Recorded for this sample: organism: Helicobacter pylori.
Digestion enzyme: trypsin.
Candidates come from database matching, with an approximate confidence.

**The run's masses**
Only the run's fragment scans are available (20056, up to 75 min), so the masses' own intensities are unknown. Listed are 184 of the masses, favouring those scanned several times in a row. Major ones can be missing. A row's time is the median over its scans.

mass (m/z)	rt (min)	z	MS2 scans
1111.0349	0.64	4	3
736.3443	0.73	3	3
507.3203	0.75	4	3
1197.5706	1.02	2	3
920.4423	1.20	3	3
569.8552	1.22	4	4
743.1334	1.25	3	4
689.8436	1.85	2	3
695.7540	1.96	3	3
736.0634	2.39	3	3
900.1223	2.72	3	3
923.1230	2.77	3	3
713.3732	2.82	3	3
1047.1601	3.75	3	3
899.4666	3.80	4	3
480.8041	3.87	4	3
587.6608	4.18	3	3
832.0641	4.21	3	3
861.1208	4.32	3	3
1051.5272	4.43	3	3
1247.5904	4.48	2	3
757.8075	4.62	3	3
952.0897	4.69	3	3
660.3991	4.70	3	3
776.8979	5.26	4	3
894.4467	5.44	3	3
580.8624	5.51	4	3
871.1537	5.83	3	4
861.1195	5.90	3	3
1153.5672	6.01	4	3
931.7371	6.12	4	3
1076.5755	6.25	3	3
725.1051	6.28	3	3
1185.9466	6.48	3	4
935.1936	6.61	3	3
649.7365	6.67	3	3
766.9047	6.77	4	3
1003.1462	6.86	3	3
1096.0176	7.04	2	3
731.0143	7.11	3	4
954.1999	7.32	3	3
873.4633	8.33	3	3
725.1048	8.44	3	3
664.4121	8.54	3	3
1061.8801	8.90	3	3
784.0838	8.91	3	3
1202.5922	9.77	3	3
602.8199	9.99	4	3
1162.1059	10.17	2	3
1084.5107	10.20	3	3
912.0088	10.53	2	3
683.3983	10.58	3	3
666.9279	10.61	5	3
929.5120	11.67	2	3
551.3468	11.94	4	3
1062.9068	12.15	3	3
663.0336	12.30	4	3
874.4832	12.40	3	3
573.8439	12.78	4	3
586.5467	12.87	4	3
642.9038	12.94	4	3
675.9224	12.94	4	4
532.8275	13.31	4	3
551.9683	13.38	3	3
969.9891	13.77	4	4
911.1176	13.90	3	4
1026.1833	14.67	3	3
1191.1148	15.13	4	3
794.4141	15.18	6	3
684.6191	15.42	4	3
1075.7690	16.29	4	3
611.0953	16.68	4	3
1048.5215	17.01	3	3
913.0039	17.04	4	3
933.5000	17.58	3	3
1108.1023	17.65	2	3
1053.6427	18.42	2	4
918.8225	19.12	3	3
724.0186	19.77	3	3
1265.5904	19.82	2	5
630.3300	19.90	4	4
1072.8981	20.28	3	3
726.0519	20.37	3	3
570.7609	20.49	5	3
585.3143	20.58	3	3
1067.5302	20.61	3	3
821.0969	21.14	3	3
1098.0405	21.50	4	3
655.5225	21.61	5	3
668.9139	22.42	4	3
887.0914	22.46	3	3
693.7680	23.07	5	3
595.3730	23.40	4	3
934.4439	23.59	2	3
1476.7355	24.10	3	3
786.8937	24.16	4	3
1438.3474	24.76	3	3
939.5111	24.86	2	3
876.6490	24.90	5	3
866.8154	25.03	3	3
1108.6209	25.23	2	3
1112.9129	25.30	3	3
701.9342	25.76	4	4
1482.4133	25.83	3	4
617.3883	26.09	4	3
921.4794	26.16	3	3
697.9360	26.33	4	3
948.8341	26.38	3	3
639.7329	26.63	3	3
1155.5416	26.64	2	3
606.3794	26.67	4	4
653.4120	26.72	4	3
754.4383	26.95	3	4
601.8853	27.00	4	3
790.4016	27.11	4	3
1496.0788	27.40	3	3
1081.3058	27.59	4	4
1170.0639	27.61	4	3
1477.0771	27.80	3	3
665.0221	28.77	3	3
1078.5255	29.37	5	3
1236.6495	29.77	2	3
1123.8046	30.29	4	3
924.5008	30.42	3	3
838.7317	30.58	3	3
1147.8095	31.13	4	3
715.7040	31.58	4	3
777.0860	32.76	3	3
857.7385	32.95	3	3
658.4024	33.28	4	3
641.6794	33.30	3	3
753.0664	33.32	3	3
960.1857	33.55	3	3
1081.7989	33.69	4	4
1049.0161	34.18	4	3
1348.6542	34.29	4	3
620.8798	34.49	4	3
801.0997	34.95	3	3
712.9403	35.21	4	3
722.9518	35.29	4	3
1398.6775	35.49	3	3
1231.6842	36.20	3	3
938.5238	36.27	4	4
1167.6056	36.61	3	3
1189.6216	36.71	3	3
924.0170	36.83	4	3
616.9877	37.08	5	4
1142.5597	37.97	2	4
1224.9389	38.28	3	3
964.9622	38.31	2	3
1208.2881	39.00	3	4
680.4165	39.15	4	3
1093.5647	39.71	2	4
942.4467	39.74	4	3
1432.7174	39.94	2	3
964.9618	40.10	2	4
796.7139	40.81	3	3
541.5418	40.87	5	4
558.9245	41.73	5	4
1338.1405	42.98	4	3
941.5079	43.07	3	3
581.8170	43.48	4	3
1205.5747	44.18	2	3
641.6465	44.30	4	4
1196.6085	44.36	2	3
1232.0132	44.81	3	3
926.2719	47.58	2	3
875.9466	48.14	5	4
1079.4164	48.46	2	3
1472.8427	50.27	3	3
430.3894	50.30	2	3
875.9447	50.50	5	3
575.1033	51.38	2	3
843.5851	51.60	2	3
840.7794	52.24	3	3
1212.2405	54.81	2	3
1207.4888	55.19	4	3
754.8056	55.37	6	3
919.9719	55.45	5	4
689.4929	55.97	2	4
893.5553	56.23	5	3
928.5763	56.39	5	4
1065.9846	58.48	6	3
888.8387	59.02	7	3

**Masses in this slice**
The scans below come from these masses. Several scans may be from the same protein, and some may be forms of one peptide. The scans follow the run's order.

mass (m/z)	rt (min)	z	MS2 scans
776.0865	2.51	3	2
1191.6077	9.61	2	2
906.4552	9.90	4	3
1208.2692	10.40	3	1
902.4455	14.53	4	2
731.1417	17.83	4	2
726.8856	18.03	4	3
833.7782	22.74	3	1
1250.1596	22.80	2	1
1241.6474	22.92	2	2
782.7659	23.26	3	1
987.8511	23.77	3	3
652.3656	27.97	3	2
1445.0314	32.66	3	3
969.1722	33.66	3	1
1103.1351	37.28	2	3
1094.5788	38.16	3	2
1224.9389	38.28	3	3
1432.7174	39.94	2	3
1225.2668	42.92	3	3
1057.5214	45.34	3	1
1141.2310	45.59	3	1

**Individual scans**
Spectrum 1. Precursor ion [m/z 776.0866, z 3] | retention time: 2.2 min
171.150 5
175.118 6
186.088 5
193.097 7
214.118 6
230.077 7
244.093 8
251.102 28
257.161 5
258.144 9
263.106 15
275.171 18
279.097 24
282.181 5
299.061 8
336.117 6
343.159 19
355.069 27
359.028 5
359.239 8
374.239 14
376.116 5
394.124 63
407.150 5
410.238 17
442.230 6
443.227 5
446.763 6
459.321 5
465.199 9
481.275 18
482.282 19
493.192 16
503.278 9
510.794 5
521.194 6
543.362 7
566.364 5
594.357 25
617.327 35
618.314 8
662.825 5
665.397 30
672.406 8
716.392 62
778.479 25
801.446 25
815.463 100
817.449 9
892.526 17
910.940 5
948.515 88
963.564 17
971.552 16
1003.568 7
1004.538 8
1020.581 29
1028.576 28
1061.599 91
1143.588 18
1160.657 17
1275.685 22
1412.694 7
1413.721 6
Peak identities:
186.088 → int. NA
214.118 → int. VN
230.077 → int. DGG
244.093 → int. NE
251.102 → int. YD-CO
257.161 → y2-H2O
258.144 → y2-NH3
275.171 → y2
279.097 → int. YD
282.181 → b3
336.117 → int. GYD
343.159 → int. VNE
374.239 → y3
410.238 → int. PLAQ
442.230 → int. VVNE
481.275 → b5
503.278 → y4
566.364 → a6
594.357 → b6
617.327 → y5
665.397 → b7
716.392 → y6
778.479 → b8
815.463 → y7
892.526 → b9
963.564 → b10
971.552 → y9
1003.568 → b11-NH3
1020.581 → b11
1028.576 → y10
1143.588 → y11
1412.694 → b15
Proposed sequence: APLAQIAINAGYDGGVVVNEVQK [98%]

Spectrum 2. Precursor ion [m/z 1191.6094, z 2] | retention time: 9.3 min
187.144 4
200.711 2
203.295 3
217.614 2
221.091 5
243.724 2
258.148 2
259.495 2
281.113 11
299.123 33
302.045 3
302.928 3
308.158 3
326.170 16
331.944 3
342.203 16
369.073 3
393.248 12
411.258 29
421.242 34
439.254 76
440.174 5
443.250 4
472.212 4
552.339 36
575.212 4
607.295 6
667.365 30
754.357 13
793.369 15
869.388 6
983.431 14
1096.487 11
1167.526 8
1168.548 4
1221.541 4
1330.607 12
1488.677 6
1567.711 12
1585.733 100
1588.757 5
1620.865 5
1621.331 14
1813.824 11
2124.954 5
Peak identities:
258.148 → y2-H2O
326.170 → b3-NH3
342.203 → int. IID
439.254 → b4-NH3
443.250 → int. TIID
552.339 → b5-NH3
607.295 → y5
667.365 → b6-NH3
754.357 → y6
793.369 → y14^2
869.388 → y7
983.431 → y8
1330.607 → y11
1488.677 → y13
1567.711 → y14-H2O
1585.733 → y14
1813.824 → y16
Proposed sequence: QITIIDLPGTYALNDFTTEEK [90%]

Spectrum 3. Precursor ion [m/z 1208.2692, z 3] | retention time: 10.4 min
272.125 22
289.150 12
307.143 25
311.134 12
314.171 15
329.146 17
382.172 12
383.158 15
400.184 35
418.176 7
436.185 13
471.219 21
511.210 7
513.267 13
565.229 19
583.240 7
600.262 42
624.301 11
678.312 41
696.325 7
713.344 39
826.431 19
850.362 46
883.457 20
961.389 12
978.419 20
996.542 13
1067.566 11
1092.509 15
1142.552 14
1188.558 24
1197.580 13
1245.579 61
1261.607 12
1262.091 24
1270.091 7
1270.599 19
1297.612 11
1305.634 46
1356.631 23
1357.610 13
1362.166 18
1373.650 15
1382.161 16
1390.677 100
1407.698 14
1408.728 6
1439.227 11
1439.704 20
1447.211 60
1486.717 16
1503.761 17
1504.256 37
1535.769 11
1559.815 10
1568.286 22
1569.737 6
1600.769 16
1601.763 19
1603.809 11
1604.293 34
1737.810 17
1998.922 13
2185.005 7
Peak identities:
307.143 → y2
311.134 → int. QAE-H2O
314.171 → int. AEI
329.146 → int. QAE
400.184 → int. AQAE
418.176 → y3-H2O
436.185 → y3
565.229 → y4
678.312 → y5
826.431 → b16^2
850.362 → y7
883.457 → b17^2
961.389 → y8-NH3
978.419 → y8
1188.558 → y10
1245.579 → y11
1486.717 → y13
Proposed sequence: AN(deam)AQAEILNLAKQVADNFHSIQGPIQGDLEEC(cam)K [45%]; ANAQAEILN(deam)LAKQVADNFHSIQGPIQGDLEEC(cam)K [20%]; ANAQAEILNLAKQVADN(deam)FHSIQGPIQGDLEEC(cam)K [10%]; ANAQAEILNLAKQ(deam)VADNFHSIQGPIQGDLEEC(cam)K [5%]

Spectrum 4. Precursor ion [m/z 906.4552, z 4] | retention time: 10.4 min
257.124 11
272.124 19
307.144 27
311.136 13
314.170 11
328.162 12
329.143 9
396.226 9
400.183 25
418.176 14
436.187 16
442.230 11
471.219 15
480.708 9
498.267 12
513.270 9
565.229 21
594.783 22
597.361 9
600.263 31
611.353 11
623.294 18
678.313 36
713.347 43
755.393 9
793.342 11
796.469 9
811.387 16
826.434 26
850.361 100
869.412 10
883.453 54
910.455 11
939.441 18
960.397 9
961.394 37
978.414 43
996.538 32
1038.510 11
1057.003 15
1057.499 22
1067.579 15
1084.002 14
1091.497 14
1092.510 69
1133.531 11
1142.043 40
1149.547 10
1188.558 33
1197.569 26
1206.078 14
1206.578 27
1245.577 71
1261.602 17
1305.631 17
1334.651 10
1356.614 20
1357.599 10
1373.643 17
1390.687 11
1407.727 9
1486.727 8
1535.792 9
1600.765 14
Peak identities:
257.124 → b3
307.144 → y2
314.170 → int. AEI
396.226 → int. IQGP
400.183 → int. AQAE
418.176 → y3-H2O
436.187 → y3
442.230 → int. QAEI
480.708 → y8-H2O^2
565.229 → y4
594.783 → y10^2
623.294 → y11^2
678.313 → y5
793.342 → y6
850.361 → y7
961.394 → y8-NH3
978.414 → y8
1091.497 → y9
1092.510 → y9 isotope
1188.558 → y10
1245.577 → y11
1356.614 → y12-NH3
1373.643 → y12
1486.727 → y13
Proposed sequence: ANAQAEILNLAKQVADNFHSIQGPIQGDLEEC(cam)K at M+1 [50%]; ANAQAEILN(deam)LAKQVADNFHSIQGPIQGDLEEC(cam)K [20%]; ANAQAEILNLAKQVADN(deam)FHSIQGPIQGDLEEC(cam)K [5%]; ANAQ(deam)AEILNLAKQVADNFHSIQGPIQGDLEEC(cam)K [5%]

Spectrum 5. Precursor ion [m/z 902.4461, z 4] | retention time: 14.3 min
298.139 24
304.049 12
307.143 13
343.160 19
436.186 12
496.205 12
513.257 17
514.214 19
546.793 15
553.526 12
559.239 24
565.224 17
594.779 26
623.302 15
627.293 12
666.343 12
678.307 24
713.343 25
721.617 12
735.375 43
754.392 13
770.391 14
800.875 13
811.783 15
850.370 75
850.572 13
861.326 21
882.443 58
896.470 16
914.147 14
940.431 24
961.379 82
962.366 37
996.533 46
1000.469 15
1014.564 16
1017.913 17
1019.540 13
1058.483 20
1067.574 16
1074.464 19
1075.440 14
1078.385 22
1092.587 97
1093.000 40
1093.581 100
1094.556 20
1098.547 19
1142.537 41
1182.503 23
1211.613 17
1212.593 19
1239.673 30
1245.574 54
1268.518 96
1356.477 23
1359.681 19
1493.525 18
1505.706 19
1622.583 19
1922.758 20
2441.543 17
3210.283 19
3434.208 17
Peak identities:
307.143 → y2
436.186 → y3
565.224 → y4
594.779 → y10^2
623.302 → y11^2
678.307 → y5
713.343 → b7
850.370 → y7
961.379 → y8-NH3
996.533 → b10
1000.469 → y17^2
1067.574 → b11
1074.464 → y9-NH3
1093.000 → y19^2
1142.537 → y20^2
1245.574 → y11
Proposed sequence: AEAQAEILGLAQQVANNFHS(fo)IQGPIQGDLEEC(cam)K [35%]

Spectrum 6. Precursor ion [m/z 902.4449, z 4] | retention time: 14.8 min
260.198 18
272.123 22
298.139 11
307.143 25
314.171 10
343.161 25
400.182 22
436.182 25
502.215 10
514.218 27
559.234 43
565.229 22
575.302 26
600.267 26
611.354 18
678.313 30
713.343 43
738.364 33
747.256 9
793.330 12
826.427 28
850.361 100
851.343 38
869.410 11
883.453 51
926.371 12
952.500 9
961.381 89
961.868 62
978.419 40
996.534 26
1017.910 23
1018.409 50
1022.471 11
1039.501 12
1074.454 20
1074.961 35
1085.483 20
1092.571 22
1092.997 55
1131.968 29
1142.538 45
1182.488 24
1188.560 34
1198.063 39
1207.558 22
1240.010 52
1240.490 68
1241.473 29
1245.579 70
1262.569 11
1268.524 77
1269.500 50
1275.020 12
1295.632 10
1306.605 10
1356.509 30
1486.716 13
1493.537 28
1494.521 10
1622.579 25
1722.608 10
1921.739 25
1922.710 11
Peak identities:
272.123 → b3
307.143 → y2
314.171 → int. AEI
400.182 → b4
436.182 → y3
565.229 → y4
600.267 → b6
678.313 → y5
713.343 → b7
793.330 → y6
826.427 → b8
850.361 → y7
883.453 → b9
961.381 → y8-NH3
978.419 → y8
996.534 → b10
1092.997 → y19^2
1142.538 → y20^2
1188.560 → y10
1198.063 → y21-NH3^2
1245.579 → y11
1486.716 → y13
Proposed sequence: AEAQAEILGLAQQVANNFHS(fo)IQGPIQGDLEEC(cam)K [80%]

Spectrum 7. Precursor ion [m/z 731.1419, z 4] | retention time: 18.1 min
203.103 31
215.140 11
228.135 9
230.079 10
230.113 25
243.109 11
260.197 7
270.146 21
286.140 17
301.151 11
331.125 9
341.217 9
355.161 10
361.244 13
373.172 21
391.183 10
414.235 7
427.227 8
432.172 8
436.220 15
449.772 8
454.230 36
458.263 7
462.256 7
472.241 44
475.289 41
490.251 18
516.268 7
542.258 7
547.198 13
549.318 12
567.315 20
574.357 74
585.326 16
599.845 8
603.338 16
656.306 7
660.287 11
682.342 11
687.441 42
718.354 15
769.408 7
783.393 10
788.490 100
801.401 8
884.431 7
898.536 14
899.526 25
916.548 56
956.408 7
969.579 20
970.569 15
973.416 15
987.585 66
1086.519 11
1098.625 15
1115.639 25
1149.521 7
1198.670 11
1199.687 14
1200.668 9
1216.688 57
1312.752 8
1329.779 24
Peak identities:
203.103 → b2
260.197 → y2
286.140 → b3-H2O
301.151 → int. TQA
331.125 → int. TND
341.217 → int. NLL
361.244 → y3
373.172 → b4-H2O
391.183 → b4
414.235 → int. LTQA
427.227 → int. AQNL
432.172 → int. DTTN
458.263 → y4-NH3
462.256 → a5
472.241 → b5-H2O
475.289 → y4
490.251 → b5
585.326 → b6-H2O
603.338 → b6
801.401 → b8-H2O
1149.521 → b11
Proposed sequence: TTTSVIDTTNDAQNLLTQAQTIINTLK at M+3 [85%]

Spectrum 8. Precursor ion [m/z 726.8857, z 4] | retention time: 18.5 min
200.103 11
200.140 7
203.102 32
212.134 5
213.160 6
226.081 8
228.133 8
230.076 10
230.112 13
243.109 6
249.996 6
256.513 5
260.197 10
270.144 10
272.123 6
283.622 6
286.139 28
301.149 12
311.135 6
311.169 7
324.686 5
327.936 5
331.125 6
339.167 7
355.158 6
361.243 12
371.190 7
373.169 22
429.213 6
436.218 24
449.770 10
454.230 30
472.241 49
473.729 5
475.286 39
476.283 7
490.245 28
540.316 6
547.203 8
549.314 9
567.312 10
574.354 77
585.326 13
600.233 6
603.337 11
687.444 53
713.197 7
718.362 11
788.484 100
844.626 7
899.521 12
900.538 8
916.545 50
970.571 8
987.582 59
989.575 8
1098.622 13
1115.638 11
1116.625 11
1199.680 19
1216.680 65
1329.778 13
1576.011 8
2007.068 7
Peak identities:
200.103 → int. AQ
200.140 → int. NL-CO
203.102 → b2
213.160 → int. VI
228.133 → int. NL
230.076 → int. ND
230.112 → int. TQ
243.109 → int. QN
260.197 → y2
286.139 → b3-H2O
301.149 → int. TQA
331.125 → int. TND
361.243 → y3
373.169 → b4-H2O
449.770 → y8-H2O^2
472.241 → b5-H2O
475.286 → y4
490.245 → b5
549.314 → y10-H2O^2
574.354 → y5
585.326 → b6-H2O
603.337 → b6
687.444 → y6
718.362 → b7
788.484 → y7
899.521 → y8-NH3
916.545 → y8
987.582 → y9
1098.622 → y10-NH3
1115.638 → y10
1216.680 → y11
1329.778 → y12
Proposed sequence: TTTSVIDTTNDAQNLLTQAQTIVNTLK [99%]

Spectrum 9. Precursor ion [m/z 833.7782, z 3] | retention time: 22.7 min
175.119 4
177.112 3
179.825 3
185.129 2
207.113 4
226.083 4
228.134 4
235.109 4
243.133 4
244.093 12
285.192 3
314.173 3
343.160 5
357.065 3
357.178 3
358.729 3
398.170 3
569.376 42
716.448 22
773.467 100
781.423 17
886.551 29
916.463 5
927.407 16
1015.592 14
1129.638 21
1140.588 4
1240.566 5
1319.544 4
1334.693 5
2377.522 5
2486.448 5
Peak identities:
175.119 → y1
185.129 → int. AL
207.113 → a2
226.083 → int. NE-H2O
228.134 → int. IN
235.109 → b2
243.133 → int. EL
244.093 → int. NE
285.192 → y5^2
314.173 → int. LEA
357.178 → int. INE
358.729 → y6^2
398.170 → b3
569.376 → y5
716.448 → y6
773.467 → y7
886.551 → y8
1015.592 → y9
1129.638 → y10
Proposed sequence: YAYTELEALEAINEIGFPAIIR at M+3 [90%]

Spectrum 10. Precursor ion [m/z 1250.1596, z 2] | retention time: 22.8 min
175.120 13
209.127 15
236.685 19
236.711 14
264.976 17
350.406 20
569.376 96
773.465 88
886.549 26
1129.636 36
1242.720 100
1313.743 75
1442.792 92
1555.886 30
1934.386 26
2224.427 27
Peak identities:
175.120 → y1
569.376 → y5
773.465 → y7
886.549 → y8
1129.636 → y10
1242.720 → y11
1442.792 → y13
1555.886 → y14
Proposed sequence: YAYTELEALEAINEIGFPAIIR at M+3 [90%]

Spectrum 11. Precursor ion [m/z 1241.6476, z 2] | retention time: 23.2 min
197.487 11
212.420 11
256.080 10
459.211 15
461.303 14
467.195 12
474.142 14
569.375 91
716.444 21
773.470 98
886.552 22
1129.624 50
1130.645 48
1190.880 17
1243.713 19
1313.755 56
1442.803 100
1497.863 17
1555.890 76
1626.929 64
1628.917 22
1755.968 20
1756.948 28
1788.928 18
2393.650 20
Peak identities:
459.211 → int. SELE
467.195 → b4-H2O
569.375 → y5
716.444 → y6
773.470 → y7
886.552 → y8
1129.624 → y10
1313.755 → y12
1442.803 → y13
1555.890 → y14
1626.929 → y15
1755.968 → y16
Proposed sequence: YAYSELEALEAINEIGFPAIIR [90%]

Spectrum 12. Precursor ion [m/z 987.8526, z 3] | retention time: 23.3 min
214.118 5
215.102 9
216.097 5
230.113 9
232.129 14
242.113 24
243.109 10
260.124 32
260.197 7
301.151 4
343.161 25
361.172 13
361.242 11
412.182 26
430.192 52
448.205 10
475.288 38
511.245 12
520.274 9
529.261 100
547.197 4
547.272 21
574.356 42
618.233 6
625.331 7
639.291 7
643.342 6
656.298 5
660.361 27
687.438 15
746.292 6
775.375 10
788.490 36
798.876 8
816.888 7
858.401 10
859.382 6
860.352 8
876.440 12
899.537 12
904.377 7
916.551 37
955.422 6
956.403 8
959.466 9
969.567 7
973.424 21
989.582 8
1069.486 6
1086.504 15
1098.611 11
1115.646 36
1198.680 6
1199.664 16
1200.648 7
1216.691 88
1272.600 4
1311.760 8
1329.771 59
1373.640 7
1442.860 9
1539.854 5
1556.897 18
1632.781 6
Compared with scan 8, this peptide measures about 57.02 Da heavier. The peaks in common include that scan's y4, y5, y6, y7, y8, y10, y11 and y12. Shifted by that mass: scan 8's b2 to 260.124, b5 to 547.272, b6 to 660.361, b7 to 775.375.
Peak identities:
214.118 → int. VN
216.097 → int. TN
230.113 → int. TQ
232.129 → a2
242.113 → b2-H2O
243.109 → int. QN
260.124 → b2
260.197 → y2
301.151 → int. TQA
343.161 → b3-H2O
361.172 → b3
361.242 → y3
430.192 → b4-H2O
448.205 → b4
475.288 → y4
529.261 → b5-H2O
547.272 → b5
574.356 → y5
660.361 → b6
687.438 → y6
775.375 → b7
788.490 → y7
876.440 → b8
916.551 → y8
959.466 → b9-H2O
969.567 → y9-H2O
1098.611 → y10-NH3
1115.646 → y10
1198.680 → y11-H2O
1199.664 → y11-NH3
1216.691 → y11
1311.760 → y12-H2O
1329.771 → y12
1442.860 → y13
1556.897 → y14
1632.781 → b15
Proposed sequence: (cam)-TTTSVIDTTNDAQNLLTQAQTIVNTLK [75%]

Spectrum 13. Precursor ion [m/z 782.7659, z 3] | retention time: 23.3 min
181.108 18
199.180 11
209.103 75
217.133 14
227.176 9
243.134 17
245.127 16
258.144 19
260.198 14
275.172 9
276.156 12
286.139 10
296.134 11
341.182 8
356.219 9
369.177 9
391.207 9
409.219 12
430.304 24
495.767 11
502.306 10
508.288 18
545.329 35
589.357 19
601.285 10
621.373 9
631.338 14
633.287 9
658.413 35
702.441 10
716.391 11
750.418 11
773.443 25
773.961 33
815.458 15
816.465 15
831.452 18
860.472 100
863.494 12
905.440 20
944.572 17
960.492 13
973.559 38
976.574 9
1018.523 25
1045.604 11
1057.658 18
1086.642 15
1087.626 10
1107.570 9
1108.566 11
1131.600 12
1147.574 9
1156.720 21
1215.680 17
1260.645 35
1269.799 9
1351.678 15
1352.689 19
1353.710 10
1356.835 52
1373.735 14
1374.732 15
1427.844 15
Peak identities:
258.144 → int. LSG
260.198 → y2
356.219 → int. LLE
430.304 → y4
860.472 → y8
905.440 → b7
973.559 → y9
1018.523 → b8
1086.642 → y10
1131.600 → b9
1215.680 → y11
1260.645 → b10
1373.735 → b11
1374.732 → b11 isotope
Proposed sequence: IKEEYQNLLELIDDLSGILK [90%]

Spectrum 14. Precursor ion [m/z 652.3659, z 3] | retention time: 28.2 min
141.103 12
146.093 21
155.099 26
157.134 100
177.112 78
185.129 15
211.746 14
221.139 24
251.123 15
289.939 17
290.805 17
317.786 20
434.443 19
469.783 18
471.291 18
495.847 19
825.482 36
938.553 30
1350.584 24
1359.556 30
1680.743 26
Peak identities:
157.134 → a2
185.129 → b2
469.783 → y8^2
825.482 → y7
938.553 → y8
Proposed sequence: ALENFSELLIEVVLTHK [60%]

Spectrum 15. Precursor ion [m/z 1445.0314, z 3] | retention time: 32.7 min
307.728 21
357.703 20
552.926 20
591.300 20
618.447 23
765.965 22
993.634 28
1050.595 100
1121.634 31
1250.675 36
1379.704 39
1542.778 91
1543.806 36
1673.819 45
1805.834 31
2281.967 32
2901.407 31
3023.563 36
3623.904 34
Peak identities:
1050.595 → y9
1121.634 → y10
1250.675 → y11
1542.778 → y13
1673.819 → y29^2
Proposed sequence: NSLDESVELFELAQNDNDETTLSLLYEEAPILEHSVQK [55%]

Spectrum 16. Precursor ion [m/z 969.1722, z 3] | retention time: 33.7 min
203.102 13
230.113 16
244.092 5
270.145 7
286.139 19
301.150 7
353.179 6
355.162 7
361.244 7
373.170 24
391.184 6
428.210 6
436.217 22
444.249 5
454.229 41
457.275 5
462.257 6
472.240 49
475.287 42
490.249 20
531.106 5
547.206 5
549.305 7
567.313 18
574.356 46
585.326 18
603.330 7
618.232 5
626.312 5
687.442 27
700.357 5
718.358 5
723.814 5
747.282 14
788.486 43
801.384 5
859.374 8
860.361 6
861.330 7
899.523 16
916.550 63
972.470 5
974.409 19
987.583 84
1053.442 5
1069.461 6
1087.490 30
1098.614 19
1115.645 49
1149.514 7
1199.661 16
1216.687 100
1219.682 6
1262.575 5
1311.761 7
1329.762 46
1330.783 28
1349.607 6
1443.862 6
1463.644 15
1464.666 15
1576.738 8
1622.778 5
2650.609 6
Peak identities:
203.102 → b2
230.113 → int. TQ
244.092 → int. Q(deam)N
286.139 → b3-H2O
301.150 → int. TQA
361.244 → y3
373.170 → b4-H2O
391.184 → b4
457.275 → y4-H2O
462.257 → a5
472.240 → b5-H2O
475.287 → y4
490.249 → b5
574.356 → y5
585.326 → b6-H2O
603.330 → b6
687.442 → y6
700.357 → b7-H2O
718.358 → b7
788.486 → y7
801.384 → b8-H2O
899.523 → y8-NH3
916.550 → y8
987.583 → y9
1098.614 → y10-NH3
1115.645 → y10
1149.514 → b11
1199.661 → y11-NH3
1216.687 → y11
1311.761 → y12-H2O
1329.762 → y12
1349.607 → b13
1463.644 → b14
1576.738 → b15
Proposed sequence: TTTSVIDTTNDAQ(deam)NLLTQAQTIVNTLK [45%]; TTTSVIDTTN(deam)DAQNLLTQAQTIVNTLK [35%]; TTTSVIDTTNDAQN(deam)LLTQAQTIVNTLK [15%]

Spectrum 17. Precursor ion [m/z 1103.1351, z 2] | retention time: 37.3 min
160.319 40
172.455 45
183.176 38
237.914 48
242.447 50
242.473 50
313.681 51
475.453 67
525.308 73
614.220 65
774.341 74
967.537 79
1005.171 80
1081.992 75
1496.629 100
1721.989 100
Peak identities:
525.308 → y4
967.537 → y8
1721.989 → y16
Proposed sequence: ALADLVASISVVVNSQIHIQK [60%]

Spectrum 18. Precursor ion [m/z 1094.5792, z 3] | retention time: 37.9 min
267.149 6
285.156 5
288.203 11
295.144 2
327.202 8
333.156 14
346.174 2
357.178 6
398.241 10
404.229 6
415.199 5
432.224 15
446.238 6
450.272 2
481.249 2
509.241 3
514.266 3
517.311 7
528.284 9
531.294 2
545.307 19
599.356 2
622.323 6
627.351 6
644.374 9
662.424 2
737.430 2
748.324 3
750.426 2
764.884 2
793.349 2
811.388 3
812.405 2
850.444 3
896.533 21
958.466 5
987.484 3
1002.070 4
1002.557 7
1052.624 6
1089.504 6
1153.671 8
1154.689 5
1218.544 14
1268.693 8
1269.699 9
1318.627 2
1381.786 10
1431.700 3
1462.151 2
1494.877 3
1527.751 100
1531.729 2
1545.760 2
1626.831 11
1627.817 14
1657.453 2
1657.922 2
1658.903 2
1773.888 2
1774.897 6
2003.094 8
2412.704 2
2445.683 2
Peak identities:
267.149 → a2
295.144 → b2
450.272 → y4
662.424 → y6
793.349 → b7-NH3
896.533 → y8
1052.624 → y10
1153.671 → y11
1268.693 → y12
1269.699 → y12 isotope
1381.786 → y13
1494.877 → y14
1657.922 → y15
2003.094 → y18
Proposed sequence: FFTNNSVLENIPTFYLIDTGVPHLVGFVK [90%]

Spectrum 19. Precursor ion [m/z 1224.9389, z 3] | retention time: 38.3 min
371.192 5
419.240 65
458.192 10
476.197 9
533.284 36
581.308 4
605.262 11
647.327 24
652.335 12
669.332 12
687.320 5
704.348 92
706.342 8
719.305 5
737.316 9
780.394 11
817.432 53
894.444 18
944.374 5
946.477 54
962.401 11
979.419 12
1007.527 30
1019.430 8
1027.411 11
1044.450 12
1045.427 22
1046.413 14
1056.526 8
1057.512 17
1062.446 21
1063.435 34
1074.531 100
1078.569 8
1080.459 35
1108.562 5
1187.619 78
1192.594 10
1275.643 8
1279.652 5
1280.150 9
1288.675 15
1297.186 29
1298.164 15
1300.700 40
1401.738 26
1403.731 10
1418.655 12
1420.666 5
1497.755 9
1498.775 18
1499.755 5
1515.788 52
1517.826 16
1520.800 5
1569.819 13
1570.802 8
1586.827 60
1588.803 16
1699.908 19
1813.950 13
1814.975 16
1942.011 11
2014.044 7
Peak identities:
371.192 → int. IQE
419.240 → y3
458.192 → b5-H2O
476.197 → b5
533.284 → y4
581.308 → int. PQINQ
605.262 → b6-H2O
647.327 → y5
687.320 → y6-NH3
704.348 → y6
719.305 → b7-H2O
737.316 → b7
817.432 → y7
946.477 → y8
979.419 → b9
1056.526 → y9-H2O
1057.512 → y9-NH3
1062.446 → b10-H2O
1063.435 → b10-NH3
1074.531 → y9
1080.459 → b10
1187.619 → y10
1288.675 → y23-NH3^2
1297.186 → y23^2
1300.700 → y11
1401.738 → y12
1418.655 → b13
1498.775 → y13-NH3
1515.788 → y13
1569.819 → y14-NH3
1586.827 → y14
1699.908 → y15
1813.950 → y16
1942.011 → y17
Proposed sequence: TSTADFNNQTPQINQAQNLANTLIQELGNNPFR [99%]

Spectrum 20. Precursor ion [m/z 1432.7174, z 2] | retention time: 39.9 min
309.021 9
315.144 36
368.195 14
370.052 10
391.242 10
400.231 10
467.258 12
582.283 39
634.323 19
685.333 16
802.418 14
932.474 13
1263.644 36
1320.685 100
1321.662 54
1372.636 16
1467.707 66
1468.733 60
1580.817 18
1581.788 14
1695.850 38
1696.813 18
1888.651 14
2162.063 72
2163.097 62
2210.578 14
Peak identities:
315.144 → b3
368.195 → int. PGNV
391.242 → y3
467.258 → int. PGNVV
634.323 → y5
685.333 → b7-H2O
932.474 → y8
1263.644 → y11
1320.685 → y12
1467.707 → y13
1580.817 → y14
1695.850 → y15
2162.063 → y20
Proposed sequence: AWGLSSTPGNVVDIFGPSFNAINEMIK [90%]

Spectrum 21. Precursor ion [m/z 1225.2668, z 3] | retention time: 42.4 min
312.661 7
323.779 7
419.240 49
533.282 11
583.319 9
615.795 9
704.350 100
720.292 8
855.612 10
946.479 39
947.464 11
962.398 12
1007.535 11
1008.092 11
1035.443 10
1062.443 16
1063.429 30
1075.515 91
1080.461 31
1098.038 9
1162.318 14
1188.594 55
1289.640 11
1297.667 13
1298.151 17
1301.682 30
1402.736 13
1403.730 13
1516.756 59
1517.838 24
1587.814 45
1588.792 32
Compared with scan 19, this peptide measures about 0.98 Da heavier. Shared peaks include scan 19's b10, y3, y4, y6 and y8. Shifted by that mass: that scan's y9 to 1075.515, y10 to 1188.594, y11 to 1301.682, y12 to 1402.736, y13 to 1516.756.
Peak identities:
419.240 → y3
533.282 → y4
704.350 → y6
720.292 → b7-NH3
946.479 → y8
962.398 → b9-NH3
1007.535 → y18^2
1062.443 → b10-H2O
1063.429 → b10-NH3
1075.515 → y9
1080.461 → b10
1188.594 → y10
1297.667 → y23^2
1301.682 → y11
1402.736 → y12
1403.730 → y12 isotope
1516.756 → y13
1587.814 → y14
Proposed sequence: TSTADFNNQTPQINQAQNLANTLIQ(deam)ELGNNPFR [90%]

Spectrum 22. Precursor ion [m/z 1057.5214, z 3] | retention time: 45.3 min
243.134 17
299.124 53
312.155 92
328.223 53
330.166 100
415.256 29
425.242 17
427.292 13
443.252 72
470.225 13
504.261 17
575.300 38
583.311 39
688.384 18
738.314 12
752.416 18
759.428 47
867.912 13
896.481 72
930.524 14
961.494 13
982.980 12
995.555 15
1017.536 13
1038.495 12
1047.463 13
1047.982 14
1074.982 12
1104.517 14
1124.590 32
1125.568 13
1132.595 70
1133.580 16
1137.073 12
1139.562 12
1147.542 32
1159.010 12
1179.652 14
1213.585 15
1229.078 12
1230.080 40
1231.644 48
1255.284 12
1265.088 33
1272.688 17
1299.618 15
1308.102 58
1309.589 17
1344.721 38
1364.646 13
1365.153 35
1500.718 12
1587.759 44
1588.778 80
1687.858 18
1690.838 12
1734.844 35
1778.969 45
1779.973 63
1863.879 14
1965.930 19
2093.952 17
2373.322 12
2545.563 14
Peak identities:
243.134 → int. EL
312.155 → b3-H2O
330.166 → b3
415.256 → a4
425.242 → b4-H2O
443.252 → b4
504.261 → y4
575.300 → y5
688.384 → y6
759.428 → y7
867.912 → y15^2
896.481 → y8
982.980 → y17^2
995.555 → y9
1038.495 → y18-H2O^2
1124.590 → y10
1147.542 → y20^2
1229.078 → y21^2
1299.618 → y23-NH3^2
1308.102 → y23^2
1364.646 → y24^2
1365.153 → y24^2 isotope
1500.718 → y13
1587.759 → y14
1734.844 → y15
1863.879 → y16
2093.952 → y18
Proposed sequence: LSELLSAYSIETEFSNDFEVHALAELDK [99%]

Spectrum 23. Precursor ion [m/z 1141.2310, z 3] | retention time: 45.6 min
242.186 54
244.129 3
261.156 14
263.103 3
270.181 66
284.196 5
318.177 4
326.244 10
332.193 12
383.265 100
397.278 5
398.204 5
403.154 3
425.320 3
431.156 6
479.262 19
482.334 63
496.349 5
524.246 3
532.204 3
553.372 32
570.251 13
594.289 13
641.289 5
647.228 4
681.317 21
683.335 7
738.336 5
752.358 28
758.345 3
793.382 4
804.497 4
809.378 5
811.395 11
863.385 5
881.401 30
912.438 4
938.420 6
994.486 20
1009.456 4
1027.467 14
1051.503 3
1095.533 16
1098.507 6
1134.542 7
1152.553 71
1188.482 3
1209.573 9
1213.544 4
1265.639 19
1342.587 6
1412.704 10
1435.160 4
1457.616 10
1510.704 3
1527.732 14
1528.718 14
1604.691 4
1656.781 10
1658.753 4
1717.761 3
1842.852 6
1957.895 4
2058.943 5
Peak identities:
242.186 → a2
244.129 → y2-NH3
261.156 → y2
263.103 → int. DF
270.181 → b2
284.196 → int. LVA
326.244 → int. ILV
332.193 → y3
383.265 → b3
397.278 → int. ILVA
398.204 → int. PTAGA
431.156 → int. DWE
479.262 → y4
482.334 → b4
532.204 → int. TDWE
553.372 → b5
594.289 → y5
681.317 → y6
752.358 → y7
804.497 → b8-H2O
863.385 → y8-H2O
881.401 → y8
994.486 → y9
1051.503 → y30^3
1095.533 → y10
1134.542 → y11-H2O
1152.553 → y11
1265.639 → y12
1412.704 → y13
1435.160 → y27^2
1510.704 → y14-NH3
1527.732 → y14
1656.781 → y15
1842.852 → y16
1957.895 → y17
2058.943 → y18
Proposed sequence: (cam)-VILVAPTAGAGDLQTDWEDFLGTLEASDFANK [70%]

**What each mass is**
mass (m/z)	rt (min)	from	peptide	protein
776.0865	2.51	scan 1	APLAQIAINAGYDGGVVVNEVQK	a variant or close relative of groEL
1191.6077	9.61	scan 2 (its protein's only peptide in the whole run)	QITIIDLPGTYALNDFTTEEK	feoB (rests on one peptide)
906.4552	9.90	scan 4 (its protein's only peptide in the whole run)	ANAQAEILNLAKQVADNFHSIQGPIQGDLEEC(cam)K at M+1 (only a guess)	SabA N-terminal extracellular adhesion domain-containing protein (A0AAX0RKH3), if the peptide is right (rests on one peptide)
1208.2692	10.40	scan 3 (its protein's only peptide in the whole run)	AN(deam)AQAEILNLAKQVADNFHSIQGPIQGDLEEC(cam)K (only a guess)	SabA N-terminal extracellular adhesion domain-containing protein (A0AAX0RKH3), if the peptide is right (rests on one peptide)
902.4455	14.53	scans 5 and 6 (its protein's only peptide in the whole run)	AEAQAEILGLAQQVANNFHS(fo)IQGPIQGDLEEC(cam)K (uncertain)	SabA family sialic acid-binding adhesin (A0AAW9KWM8), if the peptide is right (rests on one peptide)
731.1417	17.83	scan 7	TTTSVIDTTNDAQNLLTQAQTIINTLK at M+3	a variant or close relative of hopQ
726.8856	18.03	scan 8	TTTSVIDTTNDAQNLLTQAQTIVNTLK	hopQ
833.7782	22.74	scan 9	YAYTELEALEAINEIGFPAIIR at M+3	carB
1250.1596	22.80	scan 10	YAYTELEALEAINEIGFPAIIR at M+3	carB
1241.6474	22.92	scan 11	YAYSELEALEAINEIGFPAIIR	a variant or close relative of carB
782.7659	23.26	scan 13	IKEEYQNLLELIDDLSGILK	a variant or close relative of gyrA
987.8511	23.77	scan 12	(cam)-TTTSVIDTTNDAQNLLTQAQTIVNTLK (uncertain)	hopQ, if the peptide is right
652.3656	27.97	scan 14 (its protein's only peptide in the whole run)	ALENFSELLIEVVLTHK (uncertain)	purU, if the peptide is right (rests on one peptide)
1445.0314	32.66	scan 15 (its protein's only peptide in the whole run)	NSLDESVELFELAQNDNDETTLSLLYEEAPILEHSVQK (uncertain)	a variant or close relative of prfB, if the peptide is right (rests on one peptide)
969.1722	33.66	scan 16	TTTSVIDTTNDAQ(deam)NLLTQAQTIVNTLK (site uncertain)	hopQ
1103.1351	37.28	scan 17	ALADLVASISVVVNSQIHIQK (uncertain)	LPP20 family lipoprotein (A0A438QEL2), if the peptide is right
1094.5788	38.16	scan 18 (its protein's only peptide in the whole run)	FFTNNSVLENIPTFYLIDTGVPHLVGFVK	a variant or close relative of dapF (rests on one peptide)
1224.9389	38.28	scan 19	TSTADFNNQTPQINQAQNLANTLIQELGNNPFR	a variant or close relative of hopQ
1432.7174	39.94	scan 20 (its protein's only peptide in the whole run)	AWGLSSTPGNVVDIFGPSFNAINEMIK	SabA N-terminal extracellular adhesion domain-containing protein (A0AAX0RKH3) (rests on one peptide)
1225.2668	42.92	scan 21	TSTADFNNQTPQINQAQNLANTLIQ(deam)ELGNNPFR	a variant or close relative of hopQ
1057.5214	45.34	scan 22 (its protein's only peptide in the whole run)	LSELLSAYSIETEFSNDFEVHALAELDK	lpxD (rests on one peptide)
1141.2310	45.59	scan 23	(cam)-VILVAPTAGAGDLQTDWEDFLGTLEASDFANK (uncertain)	fldA, if the peptide is right

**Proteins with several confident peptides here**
- Scans 7, 8, 16, 19 and 21: 3 peptides of HopQ (hopQ, Q3KRX1) or of its close relatives. Scan 12 may belong here too.
- Scans 9, 10 and 11: 2 peptides of Carbamoyl phosphate synthase large chain (carB, O25577) or of its close relatives.